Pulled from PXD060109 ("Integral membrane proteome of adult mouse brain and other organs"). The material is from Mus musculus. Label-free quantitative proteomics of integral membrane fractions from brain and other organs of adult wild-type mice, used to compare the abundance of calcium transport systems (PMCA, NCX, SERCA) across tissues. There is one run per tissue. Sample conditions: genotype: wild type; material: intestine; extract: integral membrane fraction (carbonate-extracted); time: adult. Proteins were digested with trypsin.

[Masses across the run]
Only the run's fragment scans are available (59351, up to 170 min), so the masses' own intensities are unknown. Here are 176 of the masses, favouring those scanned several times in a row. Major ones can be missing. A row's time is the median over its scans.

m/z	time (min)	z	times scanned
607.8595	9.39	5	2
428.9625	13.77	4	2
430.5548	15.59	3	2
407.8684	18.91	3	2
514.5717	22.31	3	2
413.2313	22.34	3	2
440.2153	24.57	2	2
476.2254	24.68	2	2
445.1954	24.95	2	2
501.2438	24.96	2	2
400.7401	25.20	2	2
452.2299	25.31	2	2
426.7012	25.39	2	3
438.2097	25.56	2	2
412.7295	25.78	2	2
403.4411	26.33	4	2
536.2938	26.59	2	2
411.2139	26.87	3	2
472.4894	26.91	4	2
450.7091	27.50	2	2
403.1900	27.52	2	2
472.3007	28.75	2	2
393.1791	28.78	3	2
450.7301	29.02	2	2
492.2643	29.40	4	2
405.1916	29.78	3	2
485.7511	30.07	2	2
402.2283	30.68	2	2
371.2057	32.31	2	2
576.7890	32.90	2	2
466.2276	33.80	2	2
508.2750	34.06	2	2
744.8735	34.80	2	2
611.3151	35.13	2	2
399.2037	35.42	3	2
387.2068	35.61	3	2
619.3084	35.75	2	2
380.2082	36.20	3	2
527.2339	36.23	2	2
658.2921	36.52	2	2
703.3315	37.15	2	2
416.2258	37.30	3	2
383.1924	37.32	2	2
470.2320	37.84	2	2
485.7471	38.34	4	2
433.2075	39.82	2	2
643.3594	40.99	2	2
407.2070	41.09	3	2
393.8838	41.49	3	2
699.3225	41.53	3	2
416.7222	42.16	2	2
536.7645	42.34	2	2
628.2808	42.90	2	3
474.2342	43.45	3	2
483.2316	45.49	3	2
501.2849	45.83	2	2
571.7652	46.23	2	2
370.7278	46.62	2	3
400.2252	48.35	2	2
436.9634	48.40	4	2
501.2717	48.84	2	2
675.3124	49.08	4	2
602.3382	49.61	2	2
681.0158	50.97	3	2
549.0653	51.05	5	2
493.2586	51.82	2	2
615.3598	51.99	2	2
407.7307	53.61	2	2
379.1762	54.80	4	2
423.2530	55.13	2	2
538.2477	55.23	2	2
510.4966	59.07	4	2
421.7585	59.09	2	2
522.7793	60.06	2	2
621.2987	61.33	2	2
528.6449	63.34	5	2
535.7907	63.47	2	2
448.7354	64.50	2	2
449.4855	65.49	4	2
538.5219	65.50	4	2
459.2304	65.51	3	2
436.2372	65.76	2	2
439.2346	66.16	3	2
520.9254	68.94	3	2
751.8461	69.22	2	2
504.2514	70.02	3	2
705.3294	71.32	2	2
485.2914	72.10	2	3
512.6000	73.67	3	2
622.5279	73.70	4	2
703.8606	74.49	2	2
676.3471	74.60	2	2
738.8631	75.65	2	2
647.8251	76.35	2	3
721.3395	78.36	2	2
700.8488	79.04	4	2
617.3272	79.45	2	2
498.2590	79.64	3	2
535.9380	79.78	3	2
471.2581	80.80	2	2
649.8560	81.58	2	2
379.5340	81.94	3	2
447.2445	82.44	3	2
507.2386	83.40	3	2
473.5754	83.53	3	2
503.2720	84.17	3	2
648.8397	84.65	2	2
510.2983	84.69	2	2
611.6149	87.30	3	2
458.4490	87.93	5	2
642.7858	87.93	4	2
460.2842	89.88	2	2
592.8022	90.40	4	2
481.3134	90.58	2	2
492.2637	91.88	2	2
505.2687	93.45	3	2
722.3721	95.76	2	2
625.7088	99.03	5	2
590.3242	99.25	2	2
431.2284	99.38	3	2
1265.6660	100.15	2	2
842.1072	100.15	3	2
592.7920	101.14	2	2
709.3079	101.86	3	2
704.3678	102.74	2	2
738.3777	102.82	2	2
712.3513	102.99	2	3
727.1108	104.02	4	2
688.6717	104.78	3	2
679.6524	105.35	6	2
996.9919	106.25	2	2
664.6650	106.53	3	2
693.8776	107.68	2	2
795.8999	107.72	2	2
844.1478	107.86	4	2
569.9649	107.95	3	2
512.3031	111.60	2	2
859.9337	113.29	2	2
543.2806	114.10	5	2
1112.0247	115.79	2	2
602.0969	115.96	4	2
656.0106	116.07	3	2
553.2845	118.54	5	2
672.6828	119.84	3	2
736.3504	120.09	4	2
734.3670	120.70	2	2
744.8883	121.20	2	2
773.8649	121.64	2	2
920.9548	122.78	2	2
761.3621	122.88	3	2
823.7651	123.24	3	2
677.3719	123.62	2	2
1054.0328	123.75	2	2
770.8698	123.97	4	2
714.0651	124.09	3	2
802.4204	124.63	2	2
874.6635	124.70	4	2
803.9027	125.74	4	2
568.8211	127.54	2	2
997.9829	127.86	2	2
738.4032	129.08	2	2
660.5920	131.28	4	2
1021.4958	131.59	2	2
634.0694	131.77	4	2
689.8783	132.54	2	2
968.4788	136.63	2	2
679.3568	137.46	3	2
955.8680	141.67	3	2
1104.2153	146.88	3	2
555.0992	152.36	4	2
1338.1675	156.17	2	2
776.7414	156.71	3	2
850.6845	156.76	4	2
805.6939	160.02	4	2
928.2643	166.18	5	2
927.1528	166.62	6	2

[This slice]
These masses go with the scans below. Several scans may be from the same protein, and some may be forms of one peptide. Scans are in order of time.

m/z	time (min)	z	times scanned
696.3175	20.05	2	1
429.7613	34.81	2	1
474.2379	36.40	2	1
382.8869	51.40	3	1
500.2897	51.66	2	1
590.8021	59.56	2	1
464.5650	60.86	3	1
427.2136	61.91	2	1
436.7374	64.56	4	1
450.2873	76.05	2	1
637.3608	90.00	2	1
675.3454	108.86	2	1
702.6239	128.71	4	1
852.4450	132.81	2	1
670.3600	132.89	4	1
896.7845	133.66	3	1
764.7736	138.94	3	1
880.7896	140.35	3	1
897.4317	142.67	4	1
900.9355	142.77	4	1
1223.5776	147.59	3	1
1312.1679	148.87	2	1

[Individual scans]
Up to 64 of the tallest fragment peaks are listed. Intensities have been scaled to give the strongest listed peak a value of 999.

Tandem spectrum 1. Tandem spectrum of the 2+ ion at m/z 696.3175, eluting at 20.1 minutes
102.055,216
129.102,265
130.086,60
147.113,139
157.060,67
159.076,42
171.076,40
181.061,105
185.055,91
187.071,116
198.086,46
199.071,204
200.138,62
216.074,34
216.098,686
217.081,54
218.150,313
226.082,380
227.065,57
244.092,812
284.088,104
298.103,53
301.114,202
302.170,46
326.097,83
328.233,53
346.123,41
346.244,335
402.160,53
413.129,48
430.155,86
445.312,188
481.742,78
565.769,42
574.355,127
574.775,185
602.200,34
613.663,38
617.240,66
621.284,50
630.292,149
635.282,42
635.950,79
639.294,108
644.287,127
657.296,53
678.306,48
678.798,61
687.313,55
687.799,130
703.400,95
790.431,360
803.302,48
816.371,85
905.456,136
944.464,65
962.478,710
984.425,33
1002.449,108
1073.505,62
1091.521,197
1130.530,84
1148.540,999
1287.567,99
Peaks accounted for: 147.113 y1, 218.150 y2, 346.244 y3, 445.312 y4, 574.355 y5, 703.400 y6, 790.431 y7, 905.456 y8, 962.478 y9, 481.742 y9 2+, 1091.521 y10, 1148.540 y11, 574.775 y11 2+, 639.294 y12 2+, 244.092 b2, 301.114 b3, 430.155 b4, 602.200 b6, 129.102 y1-H2O, 130.086 y1-NH3, 200.138 y2-H2O, 328.233 y3-H2O, 944.464 y9-H2O, 1073.505 y10-H2O, 1130.530 y11-H2O, 565.769 y11-H2O 2+, 630.292 y12-H2O 2+, 226.082 b2-H2O, 227.065 b2-NH3, 284.088 b3-NH3, 413.129 b4-NH3, 216.098 a2, 402.160 a4, 687.313 prec-H2O 2+, 687.799 prec-NH3 2+, 159.076 int. EG-CO, 187.071 int. EG, 199.071 int. SE-H2O, 217.081 int. SE, 346.123 int. SEE, 102.055 imm E
Assignment: NEGEGDSEEVKAK - 99%

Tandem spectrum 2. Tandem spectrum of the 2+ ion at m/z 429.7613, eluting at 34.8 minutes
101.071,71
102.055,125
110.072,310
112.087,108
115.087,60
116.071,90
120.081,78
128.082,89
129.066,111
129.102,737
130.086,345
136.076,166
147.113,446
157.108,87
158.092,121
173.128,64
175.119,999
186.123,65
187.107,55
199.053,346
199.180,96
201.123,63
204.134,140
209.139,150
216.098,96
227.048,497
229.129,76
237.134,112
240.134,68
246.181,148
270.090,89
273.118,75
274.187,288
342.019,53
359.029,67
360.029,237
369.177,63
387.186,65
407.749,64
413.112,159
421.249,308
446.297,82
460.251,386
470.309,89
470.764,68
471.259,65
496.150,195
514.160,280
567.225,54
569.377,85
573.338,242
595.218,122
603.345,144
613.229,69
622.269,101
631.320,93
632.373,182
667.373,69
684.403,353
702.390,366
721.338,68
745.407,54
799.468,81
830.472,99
Peaks accounted for: 175.119 y1, 603.345 y5, 470.309 b4, 569.377 b5, 684.403 b6, 157.108 y1-H2O, 158.092 y1-NH3, 273.118 y2-NH3, 667.373 b6-NH3, 421.249 prec-NH3 2+, 112.087 imm R-NH3
Assignment: RVTLVDR - 90%

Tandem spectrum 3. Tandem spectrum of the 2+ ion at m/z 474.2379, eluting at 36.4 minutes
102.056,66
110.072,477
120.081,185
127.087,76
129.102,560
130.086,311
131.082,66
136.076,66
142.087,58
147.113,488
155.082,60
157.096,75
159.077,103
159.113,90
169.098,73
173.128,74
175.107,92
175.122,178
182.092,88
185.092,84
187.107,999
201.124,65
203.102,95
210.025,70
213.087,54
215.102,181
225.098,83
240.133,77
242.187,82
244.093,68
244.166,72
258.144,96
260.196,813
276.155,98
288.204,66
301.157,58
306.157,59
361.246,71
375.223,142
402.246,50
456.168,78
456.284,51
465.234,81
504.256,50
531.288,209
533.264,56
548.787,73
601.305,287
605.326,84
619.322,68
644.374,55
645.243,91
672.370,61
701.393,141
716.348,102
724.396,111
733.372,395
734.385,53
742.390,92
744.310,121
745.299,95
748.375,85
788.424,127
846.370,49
Peaks accounted for: 147.113 y1, 260.196 y2, 361.246 y3, 619.322 y5, 733.372 y6, 215.102 b2, 129.102 y1-H2O, 130.086 y1-NH3, 242.187 y2-H2O, 716.348 y6-NH3, 187.107 a2, 465.234 prec-H2O 2+, 102.056 imm E
Assignment: DVNEETIK - 98%

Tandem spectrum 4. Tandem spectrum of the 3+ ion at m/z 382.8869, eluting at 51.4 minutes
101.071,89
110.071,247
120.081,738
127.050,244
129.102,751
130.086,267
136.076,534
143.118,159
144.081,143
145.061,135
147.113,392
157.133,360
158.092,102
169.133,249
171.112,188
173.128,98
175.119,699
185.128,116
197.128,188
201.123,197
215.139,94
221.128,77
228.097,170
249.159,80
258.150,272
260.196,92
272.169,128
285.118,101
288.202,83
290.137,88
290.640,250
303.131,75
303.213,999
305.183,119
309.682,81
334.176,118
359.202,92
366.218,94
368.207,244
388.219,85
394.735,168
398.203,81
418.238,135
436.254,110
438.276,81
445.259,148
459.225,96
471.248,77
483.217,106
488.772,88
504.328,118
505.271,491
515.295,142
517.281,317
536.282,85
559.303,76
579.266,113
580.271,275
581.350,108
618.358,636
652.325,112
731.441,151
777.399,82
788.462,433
Peaks accounted for: 175.119 y1, 303.213 y2, 418.238 y3, 505.271 y4, 618.358 y5, 309.682 y5 2+, 731.441 y6, 366.218 y6 2+, 788.462 y7, 394.735 y7 2+, 445.259 y8 2+, 488.772 y9 2+, 517.281 y10 2+, 171.112 b2, 158.092 y1-NH3, 436.254 y8-H2O 2+, 398.203 b5-H2O, 143.118 a2, 303.131 int. GSTG
Assignment: IGSTGLLSDKR - 99%

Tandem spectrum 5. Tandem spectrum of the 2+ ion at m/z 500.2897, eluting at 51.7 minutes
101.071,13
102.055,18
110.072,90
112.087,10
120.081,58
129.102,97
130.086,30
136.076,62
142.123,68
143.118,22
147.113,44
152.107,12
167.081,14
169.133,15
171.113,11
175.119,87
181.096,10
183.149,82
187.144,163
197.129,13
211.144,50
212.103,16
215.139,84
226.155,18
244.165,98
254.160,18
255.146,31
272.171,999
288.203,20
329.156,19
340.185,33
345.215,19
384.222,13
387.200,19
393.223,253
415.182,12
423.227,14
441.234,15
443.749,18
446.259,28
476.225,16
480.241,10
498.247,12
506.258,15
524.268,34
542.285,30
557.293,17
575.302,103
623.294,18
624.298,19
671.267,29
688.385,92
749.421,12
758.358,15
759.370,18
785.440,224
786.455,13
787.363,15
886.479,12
Peaks accounted for: 147.113 y1, 244.165 y2, 345.215 y3, 446.259 y4, 575.302 y5, 688.385 y6, 785.440 y7, 393.223 y7 2+, 886.479 y8, 443.749 y8 2+, 215.139 b2, 129.102 y1-H2O, 130.086 y1-NH3, 226.155 y2-H2O, 557.293 y5-H2O, 384.222 y7-H2O 2+, 197.129 b2-H2O, 187.144 a2, 340.185 int. PLE, 441.234 int. TPLE, 542.285 int. PLETT, 102.055 imm E
Assignment: ITPLETTPK - 99%

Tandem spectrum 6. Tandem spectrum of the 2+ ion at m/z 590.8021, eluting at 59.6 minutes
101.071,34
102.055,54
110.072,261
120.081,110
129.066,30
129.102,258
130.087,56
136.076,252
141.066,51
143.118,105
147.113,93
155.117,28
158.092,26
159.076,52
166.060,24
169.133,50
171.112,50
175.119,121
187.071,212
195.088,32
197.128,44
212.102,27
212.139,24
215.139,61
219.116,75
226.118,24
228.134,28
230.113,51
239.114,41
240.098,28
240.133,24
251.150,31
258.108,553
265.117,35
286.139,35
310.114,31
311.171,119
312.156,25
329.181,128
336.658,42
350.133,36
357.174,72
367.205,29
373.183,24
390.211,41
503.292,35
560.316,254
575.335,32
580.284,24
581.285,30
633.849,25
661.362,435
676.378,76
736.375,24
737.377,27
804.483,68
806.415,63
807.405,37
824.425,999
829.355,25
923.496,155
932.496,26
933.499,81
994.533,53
Peaks accounted for: 175.119 y1, 390.211 y3, 503.292 y4, 560.316 y5, 661.362 y6, 824.425 y7, 923.496 y8, 994.533 y9, 187.071 b2, 258.108 b3, 357.174 b4, 158.092 y1-NH3, 373.183 y3-NH3, 806.415 y7-H2O, 807.405 y7-NH3, 240.098 b3-H2O, 159.076 a2, 230.113 a3, 329.181 a4, 143.118 int. AV-CO, 171.112 int. AV, 228.134 int. LN, 265.117 int. YT, 286.139 int. DAV, 136.076 imm Y
Assignment: ADAVYTGLNTR - 99%

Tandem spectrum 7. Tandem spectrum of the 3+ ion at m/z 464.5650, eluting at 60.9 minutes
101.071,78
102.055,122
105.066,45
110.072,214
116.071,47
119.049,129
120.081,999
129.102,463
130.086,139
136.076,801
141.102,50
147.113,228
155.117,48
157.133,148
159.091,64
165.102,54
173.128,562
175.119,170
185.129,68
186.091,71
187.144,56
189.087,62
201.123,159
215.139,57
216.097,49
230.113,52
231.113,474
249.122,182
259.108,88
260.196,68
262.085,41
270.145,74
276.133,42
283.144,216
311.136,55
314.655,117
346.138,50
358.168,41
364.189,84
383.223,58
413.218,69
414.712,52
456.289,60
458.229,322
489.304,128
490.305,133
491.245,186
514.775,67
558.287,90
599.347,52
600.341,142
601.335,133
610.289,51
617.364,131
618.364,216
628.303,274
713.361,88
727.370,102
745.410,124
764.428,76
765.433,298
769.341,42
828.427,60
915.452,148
Peaks accounted for: 147.113 y1, 491.245 y4, 628.303 y5, 314.655 y5 2+, 727.370 y6, 364.189 y6 2+, 828.427 y7, 414.712 y7 2+, 915.452 y8, 458.229 y8 2+, 514.775 y9 2+, 558.287 y10 2+, 129.102 y1-H2O, 130.086 y1-NH3, 610.289 y5-H2O, 259.108 b2-H2O, 346.138 b3-H2O, 102.055 a1, 249.122 a2, 101.071 imm Q, 110.072 imm H, 120.081 imm F
Assignment: EFSLSTVHSQEK - 99%

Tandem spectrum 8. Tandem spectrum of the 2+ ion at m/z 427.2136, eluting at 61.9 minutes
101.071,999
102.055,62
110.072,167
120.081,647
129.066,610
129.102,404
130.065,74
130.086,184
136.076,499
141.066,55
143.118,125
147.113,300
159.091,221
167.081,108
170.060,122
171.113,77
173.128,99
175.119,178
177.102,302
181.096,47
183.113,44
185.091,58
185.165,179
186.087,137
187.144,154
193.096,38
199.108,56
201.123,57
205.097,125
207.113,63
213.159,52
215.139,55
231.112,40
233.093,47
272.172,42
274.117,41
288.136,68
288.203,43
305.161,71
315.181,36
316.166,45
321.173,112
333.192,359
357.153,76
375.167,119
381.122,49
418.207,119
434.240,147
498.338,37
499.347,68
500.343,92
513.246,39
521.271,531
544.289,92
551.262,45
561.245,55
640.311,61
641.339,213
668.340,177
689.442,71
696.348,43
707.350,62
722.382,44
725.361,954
Peaks accounted for: 147.113 y1, 333.192 y2, 434.240 y3, 521.271 y4, 668.340 y5, 725.361 y6, 129.066 b2, 186.087 b3, 129.102 y1-H2O, 130.086 y1-NH3, 315.181 y2-H2O, 316.166 y2-NH3, 707.350 y6-H2O, 101.071 a2, 418.207 prec-H2O 2+, 177.102 int. GF-CO, 205.097 int. GF, 288.136 int. TW, 357.153 int. STW-H2O, 375.167 int. STW, 120.081 imm F, 159.091 imm W
Assignment: GAGFSTWK - 99%

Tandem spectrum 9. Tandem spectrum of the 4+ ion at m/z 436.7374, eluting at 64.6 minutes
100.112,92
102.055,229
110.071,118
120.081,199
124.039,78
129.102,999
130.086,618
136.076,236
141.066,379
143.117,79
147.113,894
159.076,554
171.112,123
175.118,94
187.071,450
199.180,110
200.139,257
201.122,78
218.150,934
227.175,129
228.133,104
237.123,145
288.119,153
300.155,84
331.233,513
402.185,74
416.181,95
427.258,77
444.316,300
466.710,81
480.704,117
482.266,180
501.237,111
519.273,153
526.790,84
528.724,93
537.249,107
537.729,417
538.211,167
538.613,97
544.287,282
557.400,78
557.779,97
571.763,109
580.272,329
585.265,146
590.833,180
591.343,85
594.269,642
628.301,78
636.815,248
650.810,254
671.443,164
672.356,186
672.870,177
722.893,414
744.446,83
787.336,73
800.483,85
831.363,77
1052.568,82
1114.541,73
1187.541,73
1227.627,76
Peaks accounted for: 147.113 y1, 218.150 y2, 331.233 y3, 444.316 y4, 557.400 y5, 671.443 y6, 800.483 y7, 1052.568 y9, 526.790 y9 2+, 590.833 y10 2+, 722.893 y12 2+, 482.266 y12 3+, 544.287 y14 3+, 171.112 b2, 300.155 b3, 537.249 b9 2+, 1187.541 b10, 594.269 b10 2+, 650.810 b11 2+, 129.102 y1-H2O, 130.086 y1-NH3, 200.139 y2-H2O, 201.122 y2-NH3, 585.265 b10-H2O 2+, 143.117 a2, 159.076 int. GE-CO, 187.071 int. GE, 199.180 int. II-CO, 227.175 int. II, 228.133 int. NI, 288.119 int. GET, 102.055 imm E, 110.071 imm H, 136.076 imm Y
Assignment: LGETYKDHENIIIAK - 99%

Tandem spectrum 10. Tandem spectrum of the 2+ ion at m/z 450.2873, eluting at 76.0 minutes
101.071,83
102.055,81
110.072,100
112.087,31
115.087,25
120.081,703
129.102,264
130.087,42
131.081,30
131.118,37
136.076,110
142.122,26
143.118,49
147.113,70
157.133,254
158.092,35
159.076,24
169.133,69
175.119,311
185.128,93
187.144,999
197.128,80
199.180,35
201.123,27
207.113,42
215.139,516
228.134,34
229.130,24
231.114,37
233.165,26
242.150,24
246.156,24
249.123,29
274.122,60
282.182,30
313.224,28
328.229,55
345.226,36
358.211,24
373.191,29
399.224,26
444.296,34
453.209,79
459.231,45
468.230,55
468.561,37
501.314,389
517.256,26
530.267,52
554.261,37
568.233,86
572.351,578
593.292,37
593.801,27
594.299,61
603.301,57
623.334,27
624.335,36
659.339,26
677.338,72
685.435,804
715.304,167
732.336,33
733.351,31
Peaks accounted for: 175.119 y1, 246.156 y2, 345.226 y3, 444.296 y4, 501.314 y5, 572.351 y6, 685.435 y7, 215.139 b2, 158.092 y1-NH3, 229.130 y2-NH3, 197.128 b2-H2O, 187.144 a2, 157.133 int. LA-CO, 185.128 int. LA, 228.134 int. AGV, 242.150 int. LAG, 112.087 imm R-NH3
Assignment: TLLAGVVAR - 99%

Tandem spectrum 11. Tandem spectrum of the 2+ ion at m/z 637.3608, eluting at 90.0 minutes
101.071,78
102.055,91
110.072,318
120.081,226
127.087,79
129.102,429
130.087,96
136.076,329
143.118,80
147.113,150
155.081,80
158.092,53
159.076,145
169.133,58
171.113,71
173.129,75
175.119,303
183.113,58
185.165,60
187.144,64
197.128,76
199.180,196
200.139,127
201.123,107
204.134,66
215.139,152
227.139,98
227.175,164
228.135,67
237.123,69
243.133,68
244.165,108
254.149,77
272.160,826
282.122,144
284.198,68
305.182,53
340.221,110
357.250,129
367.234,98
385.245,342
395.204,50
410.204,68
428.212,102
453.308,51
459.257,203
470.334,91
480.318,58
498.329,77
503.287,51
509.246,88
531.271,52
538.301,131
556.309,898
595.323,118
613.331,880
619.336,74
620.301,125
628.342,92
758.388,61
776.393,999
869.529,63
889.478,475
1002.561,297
Peaks accounted for: 147.113 y1, 204.134 y2, 305.182 y3, 459.257 y5, 556.309 y6, 613.331 y7, 776.393 y8, 889.478 y9, 1002.561 y10, 159.076 b2, 272.160 b3, 385.245 b4, 498.329 b5, 129.102 y1-H2O, 130.087 y1-NH3, 538.301 y6-H2O, 595.323 y7-H2O, 758.388 y8-H2O, 254.149 b3-H2O, 367.234 b4-H2O, 480.318 b5-H2O, 244.165 a3, 357.250 a4, 470.334 a5, 127.087 int. GP-CO, 143.118 int. GI-CO, 155.081 int. GP, 171.113 int. GI, 199.180 int. IL-CO, 227.175 int. IL, 284.198 int. GIL, 410.204 int. PPGTG, 136.076 imm Y
Assignment: TGILLYGPPGTGK - 99%

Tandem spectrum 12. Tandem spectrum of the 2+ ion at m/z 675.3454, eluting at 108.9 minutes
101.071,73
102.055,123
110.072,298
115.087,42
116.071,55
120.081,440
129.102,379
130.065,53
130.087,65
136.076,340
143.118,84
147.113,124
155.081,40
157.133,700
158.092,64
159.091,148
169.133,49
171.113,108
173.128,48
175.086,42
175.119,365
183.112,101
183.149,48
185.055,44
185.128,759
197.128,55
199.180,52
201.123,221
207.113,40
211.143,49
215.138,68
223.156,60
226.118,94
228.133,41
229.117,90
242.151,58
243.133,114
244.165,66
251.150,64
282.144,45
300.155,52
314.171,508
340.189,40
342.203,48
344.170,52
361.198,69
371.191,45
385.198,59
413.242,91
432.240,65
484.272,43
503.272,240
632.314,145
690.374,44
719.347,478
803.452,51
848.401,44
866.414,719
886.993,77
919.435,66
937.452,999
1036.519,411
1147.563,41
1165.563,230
Peaks accounted for: 175.119 y1, 361.198 y2, 432.240 y3, 503.272 y4, 632.314 y5, 719.347 y6, 866.414 y7, 937.452 y8, 1036.519 y9, 1165.563 y10, 185.128 b2, 314.171 b3, 413.242 b4, 484.272 b5, 158.092 y1-NH3, 344.170 y2-NH3, 848.401 y7-H2O, 919.435 y8-H2O, 157.133 a2, 143.118 int. VA-CO, 171.113 int. VA, 201.123 int. EV-CO, 215.138 int. LE-CO, 229.117 int. EV, 243.133 int. LE, 282.144 int. EVA-H2O, 300.155 int. EVA, 342.203 int. LEV, 102.055 imm E, 120.081 imm F, 159.091 imm W
Assignment: ALEVAFSEAAWR - 99%

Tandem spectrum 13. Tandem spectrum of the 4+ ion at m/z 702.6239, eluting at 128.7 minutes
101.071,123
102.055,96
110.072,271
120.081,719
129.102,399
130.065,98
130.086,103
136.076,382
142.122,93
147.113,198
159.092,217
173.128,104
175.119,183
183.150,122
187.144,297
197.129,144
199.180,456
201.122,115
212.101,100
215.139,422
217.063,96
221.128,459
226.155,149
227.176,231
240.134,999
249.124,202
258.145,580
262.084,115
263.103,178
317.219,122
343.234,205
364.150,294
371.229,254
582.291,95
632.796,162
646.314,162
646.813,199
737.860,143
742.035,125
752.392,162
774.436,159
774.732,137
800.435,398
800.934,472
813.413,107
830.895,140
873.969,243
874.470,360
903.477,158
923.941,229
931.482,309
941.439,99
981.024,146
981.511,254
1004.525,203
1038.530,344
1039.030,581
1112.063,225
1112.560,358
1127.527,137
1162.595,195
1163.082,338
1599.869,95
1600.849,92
Peaks accounted for: 147.113 y1, 317.219 y3, 774.436 y7, 903.477 y8, 1004.525 y9, 1599.869 y14, 800.435 y14 2+, 873.969 y15 2+, 931.482 y16 2+, 981.024 y17 2+, 1038.530 y18 2+, 1112.063 y19 2+, 1162.595 y20 2+, 258.145 b3, 371.229 b4, 129.102 y1-H2O, 130.086 y1-NH3, 240.134 b3-H2O, 343.234 a4, 364.150 int. TFD, 101.071 imm Q, 102.055 imm E, 120.081 imm F, 800.934 y14 2+ 13C, 874.470 y15 2+ 13C, 1039.030 y18 2+ 13C, 1112.560 y19 2+ 13C
Assignment: GSLIITFDVDFPKEQLTEEAKEGIK - 99%

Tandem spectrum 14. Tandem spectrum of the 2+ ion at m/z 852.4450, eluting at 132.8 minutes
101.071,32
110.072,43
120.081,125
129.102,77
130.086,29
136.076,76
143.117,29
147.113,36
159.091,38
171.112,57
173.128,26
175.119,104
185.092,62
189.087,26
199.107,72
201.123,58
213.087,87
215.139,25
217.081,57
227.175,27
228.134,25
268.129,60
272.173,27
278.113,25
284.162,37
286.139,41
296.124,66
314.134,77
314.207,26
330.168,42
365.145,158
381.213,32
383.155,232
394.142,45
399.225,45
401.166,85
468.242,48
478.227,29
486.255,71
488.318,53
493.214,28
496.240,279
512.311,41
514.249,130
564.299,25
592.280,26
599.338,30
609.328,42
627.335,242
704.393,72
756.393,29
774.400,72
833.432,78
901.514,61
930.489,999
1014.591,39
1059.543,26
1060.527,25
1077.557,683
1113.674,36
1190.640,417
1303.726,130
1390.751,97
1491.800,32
Peaks accounted for: 175.119 y1, 488.318 y4, 704.393 y6, 833.432 y7, 930.489 y8, 1077.557 y9, 1190.640 y10, 1303.726 y11, 1390.751 y12, 1491.800 y13, 213.087 b2, 314.134 b3, 401.166 b4, 514.249 b5, 627.335 b6, 774.400 b7, 1059.543 y9-H2O, 1060.527 y9-NH3, 296.124 b3-H2O, 383.155 b4-H2O, 496.240 b5-H2O, 609.328 b6-H2O, 756.393 b7-H2O, 185.092 a2, 286.139 a3, 486.255 a5, 599.338 a6, 171.112 int. PT-CO, 173.128 int. SL-CO, 189.087 int. TS, 199.107 int. PT, 201.123 int. SL, 217.081 int. ES, 227.175 int. LL, 314.207 int. SLL, 330.168 int. SEL, 399.225 int. PTSL, 512.311 int. PTSLL, 120.081 imm F
Assignment: DPTSLLFPESELSIR - 99%

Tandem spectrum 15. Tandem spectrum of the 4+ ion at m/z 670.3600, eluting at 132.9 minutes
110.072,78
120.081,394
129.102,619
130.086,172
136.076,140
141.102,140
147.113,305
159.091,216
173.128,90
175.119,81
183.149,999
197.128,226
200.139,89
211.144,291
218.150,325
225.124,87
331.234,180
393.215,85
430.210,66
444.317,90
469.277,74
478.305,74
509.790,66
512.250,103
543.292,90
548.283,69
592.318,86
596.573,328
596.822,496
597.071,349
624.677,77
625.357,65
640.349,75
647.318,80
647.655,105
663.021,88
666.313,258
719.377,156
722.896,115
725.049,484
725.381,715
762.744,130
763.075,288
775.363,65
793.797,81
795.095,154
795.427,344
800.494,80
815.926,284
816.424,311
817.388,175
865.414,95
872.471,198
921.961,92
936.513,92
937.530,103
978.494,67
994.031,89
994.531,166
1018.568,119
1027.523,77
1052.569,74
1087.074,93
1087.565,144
Relative to scan 9, this peptide measures about 934.49 Da heavier. Shared peaks include that scan's y1, y2, y3, y4, y7, y9 and y12 2+. Moved by the same mass, divided by the ion's charge: that scan's y9 2+ to 994.031 (y17 2+ here).
Peaks accounted for: 147.113 y1, 218.150 y2, 331.234 y3, 444.317 y4, 800.494 y7, 469.277 y8 2+, 1052.569 y9, 722.896 y12 2+, 815.926 y14 2+, 872.471 y15 2+, 936.513 y16 2+, 624.677 y16 3+, 994.031 y17 2+, 663.021 y17 3+, 1087.074 y18 2+, 725.049 y18 3+, 762.744 y19 3+, 795.095 y20 3+, 596.573 y20 4+, 225.124 b2, 393.215 b4, 129.102 y1-H2O, 130.086 y1-NH3, 200.139 y2-H2O, 197.128 a2, 430.210 int. WDK, 512.250 int. PIWD, 543.292 int. IWDK, 640.349 int. PIWDK, 110.072 imm H, 136.076 imm Y, 159.091 imm W, 596.822 y20 4+ 13C, 597.071 y20 4+ 13C2, 725.381 y18 3+ 13C, 763.075 y19 3+ 13C, 795.427 y20 3+ 13C, 816.424 y14 2+ 13C, 994.531 y17 2+ 13C
Assignment: [-17.0265]-QLAPIWDKLGETYKDHENIIIAK - 99%

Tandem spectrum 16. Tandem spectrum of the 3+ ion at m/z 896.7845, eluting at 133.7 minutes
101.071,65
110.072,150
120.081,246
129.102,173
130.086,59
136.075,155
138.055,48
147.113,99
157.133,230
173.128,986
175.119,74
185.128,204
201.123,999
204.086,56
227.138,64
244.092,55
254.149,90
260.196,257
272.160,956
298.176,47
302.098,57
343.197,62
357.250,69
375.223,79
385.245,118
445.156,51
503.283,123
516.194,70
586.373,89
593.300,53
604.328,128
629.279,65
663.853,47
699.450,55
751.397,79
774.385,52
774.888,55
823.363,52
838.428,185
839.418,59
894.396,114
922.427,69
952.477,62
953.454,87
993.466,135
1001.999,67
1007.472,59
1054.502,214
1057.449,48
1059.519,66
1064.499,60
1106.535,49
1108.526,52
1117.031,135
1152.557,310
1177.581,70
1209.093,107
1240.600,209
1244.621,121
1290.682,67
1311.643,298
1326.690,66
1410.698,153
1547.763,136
Peaks accounted for: 147.113 y1, 260.196 y2, 375.223 y3, 503.283 y5, 604.328 y6, 751.397 y7, 838.428 y8, 953.454 y9, 1054.502 y10, 1240.600 y12, 1311.643 y13, 1410.698 y14, 1547.763 y15, 774.385 y15 2+, 952.477 y18 2+, 1001.999 y19 2+, 1059.519 y20 2+, 1117.031 y21 2+, 1152.557 y22 2+, 1209.093 y23 2+, 1244.621 y24 2+, 201.123 b2, 272.160 b3, 385.245 b4, 129.102 y1-H2O, 130.086 y1-NH3, 1108.526 y21-NH3 2+, 254.149 b3-H2O, 173.128 a2, 357.250 a4, 157.133 int. LA-CO, 185.128 int. LA, 244.092 int. GAD, 302.098 int. ADD, 445.156 int. DDVD, 101.071 imm Q, 110.072 imm H, 120.081 imm F, 774.888 y15 2+ 13C
Assignment: SLALADDVDLQHVASVTDSFTGADLK - 99%

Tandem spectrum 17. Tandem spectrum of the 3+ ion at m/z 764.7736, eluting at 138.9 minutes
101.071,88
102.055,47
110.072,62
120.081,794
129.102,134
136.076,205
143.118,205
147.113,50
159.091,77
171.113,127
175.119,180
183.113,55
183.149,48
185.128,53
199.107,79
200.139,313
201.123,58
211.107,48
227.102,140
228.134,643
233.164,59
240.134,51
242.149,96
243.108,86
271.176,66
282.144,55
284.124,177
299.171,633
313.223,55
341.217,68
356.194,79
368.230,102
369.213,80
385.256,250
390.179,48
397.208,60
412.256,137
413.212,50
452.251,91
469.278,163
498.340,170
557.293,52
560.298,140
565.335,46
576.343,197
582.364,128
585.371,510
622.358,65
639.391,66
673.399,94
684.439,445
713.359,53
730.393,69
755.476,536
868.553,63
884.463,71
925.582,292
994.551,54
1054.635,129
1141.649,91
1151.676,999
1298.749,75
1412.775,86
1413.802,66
Peaks accounted for: 175.119 y1, 385.256 y3, 498.340 y4, 585.371 y5, 684.439 y6, 755.476 y7, 868.553 y8, 925.582 y9, 1054.635 y10, 1151.676 y11, 576.343 y11 2+, 1298.749 y12, 1412.775 y13, 228.134 b2, 299.171 b3, 412.256 b4, 469.278 b5, 582.364 b6, 1141.649 b11, 368.230 y3-NH3, 211.107 b2-NH3, 282.144 b3-NH3, 452.251 b5-NH3, 565.335 b6-NH3, 622.358 b7-NH3, 200.139 a2, 271.176 a3, 143.118 int. IG-CO, 171.113 int. IG, 183.113 int. SL-H2O, 185.128 int. LA, 199.107 int. PE-CO, 201.123 int. SL, 227.102 int. PE, 242.149 int. IQ, 243.108 int. QN, 284.124 int. PEG, 341.217 int. IGIG, 356.194 int. IQN, 390.179 int. QNF, 397.208 int. PEGL, 413.212 int. GIQN, 101.071 imm Q, 102.055 imm E, 120.081 imm F
Assignment: NLAIGIGIQNFPEGLAVSLPLR - 99%

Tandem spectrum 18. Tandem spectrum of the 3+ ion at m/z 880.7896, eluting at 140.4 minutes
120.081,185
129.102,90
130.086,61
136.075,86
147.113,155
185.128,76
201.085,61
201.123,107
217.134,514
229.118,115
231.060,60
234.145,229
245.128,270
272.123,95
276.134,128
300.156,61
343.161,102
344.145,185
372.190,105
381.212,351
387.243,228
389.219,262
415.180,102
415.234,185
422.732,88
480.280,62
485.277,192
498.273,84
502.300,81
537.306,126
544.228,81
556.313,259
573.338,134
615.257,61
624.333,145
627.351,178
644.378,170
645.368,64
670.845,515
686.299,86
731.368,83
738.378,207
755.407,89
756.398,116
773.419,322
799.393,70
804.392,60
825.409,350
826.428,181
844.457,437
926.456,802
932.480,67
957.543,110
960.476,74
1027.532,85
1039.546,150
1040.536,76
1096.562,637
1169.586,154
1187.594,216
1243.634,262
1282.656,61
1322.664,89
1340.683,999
Peaks accounted for: 147.113 y1, 234.145 y2, 381.212 y3, 480.280 y4, 537.306 y5, 624.333 y6, 738.378 y7, 825.409 y8, 926.456 y9, 1039.546 y10, 1096.562 y11, 1243.634 y12, 1340.683 y13, 670.845 y13 2+, 276.134 b2, 389.219 b3, 502.300 b4, 573.338 b5, 644.378 b6, 773.419 b7, 844.457 b8, 957.543 b9, 1187.594 b11, 129.102 y1-H2O, 130.086 y1-NH3, 1322.664 y13-H2O, 372.190 b3-NH3, 485.277 b4-NH3, 556.313 b5-NH3, 627.351 b6-NH3, 755.407 b7-H2O, 756.398 b7-NH3, 1169.586 b11-H2O, 1282.656 b12-H2O, 185.128 int. LA, 201.085 int. AE, 201.123 int. ID-CO, 217.134 int. PF-CO, 229.118 int. ID, 231.060 int. DD, 245.128 int. PF, 272.123 int. AAE, 300.156 int. AID, 343.161 int. AAEA, 344.145 int. IDD, 415.180 int. AIDD, 415.234 int. IPFG, 120.081 imm F
Assignment: QFLLAAEAIDDIPFGITSNSGVFSK - 99%

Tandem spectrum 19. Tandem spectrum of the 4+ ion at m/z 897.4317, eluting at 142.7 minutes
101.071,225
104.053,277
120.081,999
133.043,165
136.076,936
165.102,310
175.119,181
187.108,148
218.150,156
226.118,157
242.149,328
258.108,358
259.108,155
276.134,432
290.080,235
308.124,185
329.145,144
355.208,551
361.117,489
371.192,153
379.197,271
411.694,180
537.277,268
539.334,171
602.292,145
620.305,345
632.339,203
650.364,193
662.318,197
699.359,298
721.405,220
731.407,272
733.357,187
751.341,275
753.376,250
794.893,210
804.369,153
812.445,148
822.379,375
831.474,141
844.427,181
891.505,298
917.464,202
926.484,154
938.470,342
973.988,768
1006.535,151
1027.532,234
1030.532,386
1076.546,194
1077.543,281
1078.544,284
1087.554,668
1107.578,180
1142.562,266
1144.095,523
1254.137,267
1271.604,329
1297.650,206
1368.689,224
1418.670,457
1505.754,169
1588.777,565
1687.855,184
Peaks accounted for: 218.150 y2, 355.208 y3, 539.334 y5, 699.359 y6, 812.445 y7, 926.484 y8, 1027.532 y9, 1142.562 y10, 1271.604 y11, 1418.670 y12, 1588.777 y14, 794.893 y14 2+, 1687.855 y15, 844.427 y15 2+, 276.134 b2, 620.305 b6, 751.341 b7, 822.379 b8, 973.988 y17-NH3 2+, 259.108 b2-NH3, 602.292 b6-H2O, 804.369 b8-H2O, 242.149 int. LQ, 258.108 int. QE, 290.080 int. C[+57.0215]E, 329.145 int. QEA, 361.117 int. EAC[+57.0215], 371.192 int. LQE, 101.071 imm Q, 104.053 imm M, 120.081 imm F, 133.043 imm C(cam), 136.076 imm Y
Assignment: FQSSAVMALQEAC[+57.0215]EAYLVGLFEDTNLC[+57.0215]AIHAK - 99%

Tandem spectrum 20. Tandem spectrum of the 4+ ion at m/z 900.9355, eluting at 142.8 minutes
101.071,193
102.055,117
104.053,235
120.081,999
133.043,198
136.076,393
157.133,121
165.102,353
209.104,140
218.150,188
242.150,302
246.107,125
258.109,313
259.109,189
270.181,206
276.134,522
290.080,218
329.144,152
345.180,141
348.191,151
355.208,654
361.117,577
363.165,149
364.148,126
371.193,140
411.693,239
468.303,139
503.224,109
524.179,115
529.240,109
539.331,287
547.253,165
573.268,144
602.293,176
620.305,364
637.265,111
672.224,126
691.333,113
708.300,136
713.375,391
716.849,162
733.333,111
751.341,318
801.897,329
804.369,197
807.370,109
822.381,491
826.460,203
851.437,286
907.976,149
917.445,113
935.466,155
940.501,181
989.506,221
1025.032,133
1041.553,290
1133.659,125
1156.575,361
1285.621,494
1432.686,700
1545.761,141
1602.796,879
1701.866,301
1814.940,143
Compared with scan 19, this peptide measures about 14.02 Da heavier. The peaks in common include that scan's b2, b6, b7, b8, y2, y3 and y5. Shifted by that mass: scan 19's y6 to 713.375, y7 to 826.460, y8 to 940.501, y9 to 1041.553, y10 to 1156.575.
Peaks accounted for: 218.150 y2, 355.208 y3, 539.331 y5, 713.375 y6, 826.460 y7, 940.501 y8, 1041.553 y9, 1156.575 y10, 1285.621 y11, 1432.686 y12, 716.849 y12 2+, 1545.761 y13, 1602.796 y14, 801.897 y14 2+, 1701.866 y15, 851.437 y15 2+, 1814.940 y16, 907.976 y16 2+, 989.506 y17 2+, 1025.032 y18 2+, 276.134 b2, 363.165 b3, 620.305 b6, 751.341 b7, 822.381 b8, 935.466 b9, 259.109 b2-NH3, 503.224 b5-H2O, 602.293 b6-H2O, 733.333 b7-H2O, 804.369 b8-H2O, 917.445 b9-H2O, 209.104 int. HA, 242.150 int. LQ, 246.107 int. SSA, 258.109 int. QE, 270.181 int. LVG, 290.080 int. C[+57.0215]E, 329.144 int. QEA, 345.180 int. SSAV, 348.191 int. AYL, 361.117 int. EAC[+57.0215], 364.148 int. EAY, 371.193 int. LQE, 524.179 int. C[+57.0215]EAY, 101.071 imm Q, 102.055 imm E, 104.053 imm M, 120.081 imm F, 133.043 imm C(cam), 136.076 imm Y
Assignment: FQSSAVMALQEAC[+57.0215]EAYLVGLFEDTNLC[+71.0371]AIHAK - 75%

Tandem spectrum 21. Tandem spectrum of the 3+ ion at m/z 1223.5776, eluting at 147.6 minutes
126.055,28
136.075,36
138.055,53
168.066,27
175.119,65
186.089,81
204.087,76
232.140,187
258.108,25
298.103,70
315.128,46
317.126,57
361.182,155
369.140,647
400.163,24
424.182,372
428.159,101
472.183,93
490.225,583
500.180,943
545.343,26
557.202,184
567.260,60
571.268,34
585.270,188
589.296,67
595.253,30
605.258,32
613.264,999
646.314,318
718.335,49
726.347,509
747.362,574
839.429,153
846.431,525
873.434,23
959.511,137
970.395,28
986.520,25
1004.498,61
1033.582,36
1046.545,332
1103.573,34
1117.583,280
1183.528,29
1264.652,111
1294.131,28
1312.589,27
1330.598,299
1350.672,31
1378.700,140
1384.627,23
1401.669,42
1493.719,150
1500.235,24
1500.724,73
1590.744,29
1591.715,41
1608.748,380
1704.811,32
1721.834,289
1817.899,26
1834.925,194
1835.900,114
Peaks accounted for: 175.119 y1, 545.343 y4, 1004.498 y8, 1103.573 y9, 1500.235 y26 2+, 428.159 b4, 557.202 b5, 970.395 b9, 1704.811 y30-H2O 2+, 400.163 a4, 1500.724 y26 2+ 13C
Assignment: [-17.0265]-QMGQEIGNELDEQNEIIDDLANLVENTDEKLR - 90%

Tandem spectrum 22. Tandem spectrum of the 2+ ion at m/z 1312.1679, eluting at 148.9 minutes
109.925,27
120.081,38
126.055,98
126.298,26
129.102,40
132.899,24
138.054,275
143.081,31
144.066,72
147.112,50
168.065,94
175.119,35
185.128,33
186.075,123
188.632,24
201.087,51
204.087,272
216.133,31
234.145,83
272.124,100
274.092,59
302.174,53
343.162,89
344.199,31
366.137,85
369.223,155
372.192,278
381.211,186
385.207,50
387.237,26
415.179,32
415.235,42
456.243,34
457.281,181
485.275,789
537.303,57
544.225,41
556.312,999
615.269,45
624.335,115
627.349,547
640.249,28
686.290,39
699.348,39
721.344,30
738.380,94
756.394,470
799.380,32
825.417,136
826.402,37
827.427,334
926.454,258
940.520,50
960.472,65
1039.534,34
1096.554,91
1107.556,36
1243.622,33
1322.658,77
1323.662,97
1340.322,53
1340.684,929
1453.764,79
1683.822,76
Against scan 18, the neutral mass is about 17.03 Da lighter. Recurring here: that scan's y6, y7, y8, y9, y10, y11, y12 and y13. Shifted by that mass: that scan's b3 to 372.192, b4 to 485.275, b5 to 556.312, b6 to 627.349, b7 to 756.394.
Peaks accounted for: 147.112 y1, 234.145 y2, 381.211 y3, 537.303 y5, 624.335 y6, 738.380 y7, 825.417 y8, 926.454 y9, 1039.534 y10, 1096.554 y11, 1243.622 y12, 1340.684 y13, 1453.764 y14, 1683.822 y16, 372.192 b3, 485.275 b4, 556.312 b5, 627.349 b6, 756.394 b7, 827.427 b8, 940.520 b9, 129.102 y1-H2O, 216.133 y2-H2O, 721.344 y7-NH3, 1322.658 y13-H2O, 1323.662 y13-NH3, 344.199 a3, 457.281 a4, 143.081 int. AA, 185.128 int. LA, 201.087 int. AE, 272.124 int. AAE, 343.162 int. AAEA, 385.207 int. LAAE, 415.179 int. AIDD, 415.235 int. IPFG, 120.081 imm F
Assignment: [-17.0265]-QFLLAAEAIDDIPFGITSNSGVFSK - 99%

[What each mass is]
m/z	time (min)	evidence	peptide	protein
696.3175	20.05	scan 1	NEGEGDSEEVKAK	Zmpste24
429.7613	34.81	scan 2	RVTLVDR	Stx8
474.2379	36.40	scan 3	DVNEETIK	Pex1
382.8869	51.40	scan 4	IGSTGLLSDKR	Slc39a11
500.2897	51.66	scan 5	ITPLETTPK	Pex1
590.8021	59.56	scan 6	ADAVYTGLNTR	Fcer1g
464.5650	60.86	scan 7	EFSLSTVHSQEK	Pex1
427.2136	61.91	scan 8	GAGFSTWK	Slc39a11
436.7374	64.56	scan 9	LGETYKDHENIIIAK	P4hb
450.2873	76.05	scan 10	TLLAGVVAR	Pex1
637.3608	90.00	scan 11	TGILLYGPPGTGK	Pex1
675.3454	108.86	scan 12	ALEVAFSEAAWR	Pex1
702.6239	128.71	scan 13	GSLIITFDVDFPKEQLTEEAKEGIK	Dnajb11
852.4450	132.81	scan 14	DPTSLLFPESELSIR	Slc39a11
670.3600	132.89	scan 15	[-17.0265]-QLAPIWDKLGETYKDHENIIIAK	P4hb
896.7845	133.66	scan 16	SLALADDVDLQHVASVTDSFTGADLK	Pex1
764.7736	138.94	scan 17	NLAIGIGIQNFPEGLAVSLPLR	Slc39a11
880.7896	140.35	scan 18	QFLLAAEAIDDIPFGITSNSGVFSK	P4hb
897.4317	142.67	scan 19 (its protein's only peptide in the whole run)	FQSSAVMALQEAC[+57.0215]EAYLVGLFEDTNLC[+57.0215]AIHAK	H3c1 (rests on one peptide)
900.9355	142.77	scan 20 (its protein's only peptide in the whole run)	FQSSAVMALQEAC[+57.0215]EAYLVGLFEDTNLC[+71.0371]AIHAK (uncertain)	H3c1, if the peptide is right (rests on one peptide)
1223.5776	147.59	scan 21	[-17.0265]-QMGQEIGNELDEQNEIIDDLANLVENTDEKLR	Stx8
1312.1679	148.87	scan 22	[-17.0265]-QFLLAAEAIDDIPFGITSNSGVFSK	P4hb

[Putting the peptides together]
- Scans 2 and 21: 2 peptides of Syntaxin-8 (Stx8, O88983). These scans cover residues 167-198 and 203-209 of its 236 residues.
- Scans 3, 5, 7, 10, 11, 12 and 16: 7 peptides of Peroxisomal ATPase PEX1 (Pex1, Q5BL07). These scans cover residues 431-439, 455-462, 497-508, 644-655, 876-897 and 1024-1049 of its 1284 residues.
- Scans 4, 8, 14 and 17: 4 peptides of Zinc transporter ZIP11 (Slc39a11, Q8BWY7). These scans cover residues 128-153 and 232-261 of its 342 residues.
- Scans 9, 15, 18 and 22: 3 peptides of Protein disulfide-isomerase (P4hb, P09103). These scans cover residues 173-197 and 404-426 of its 509 residues.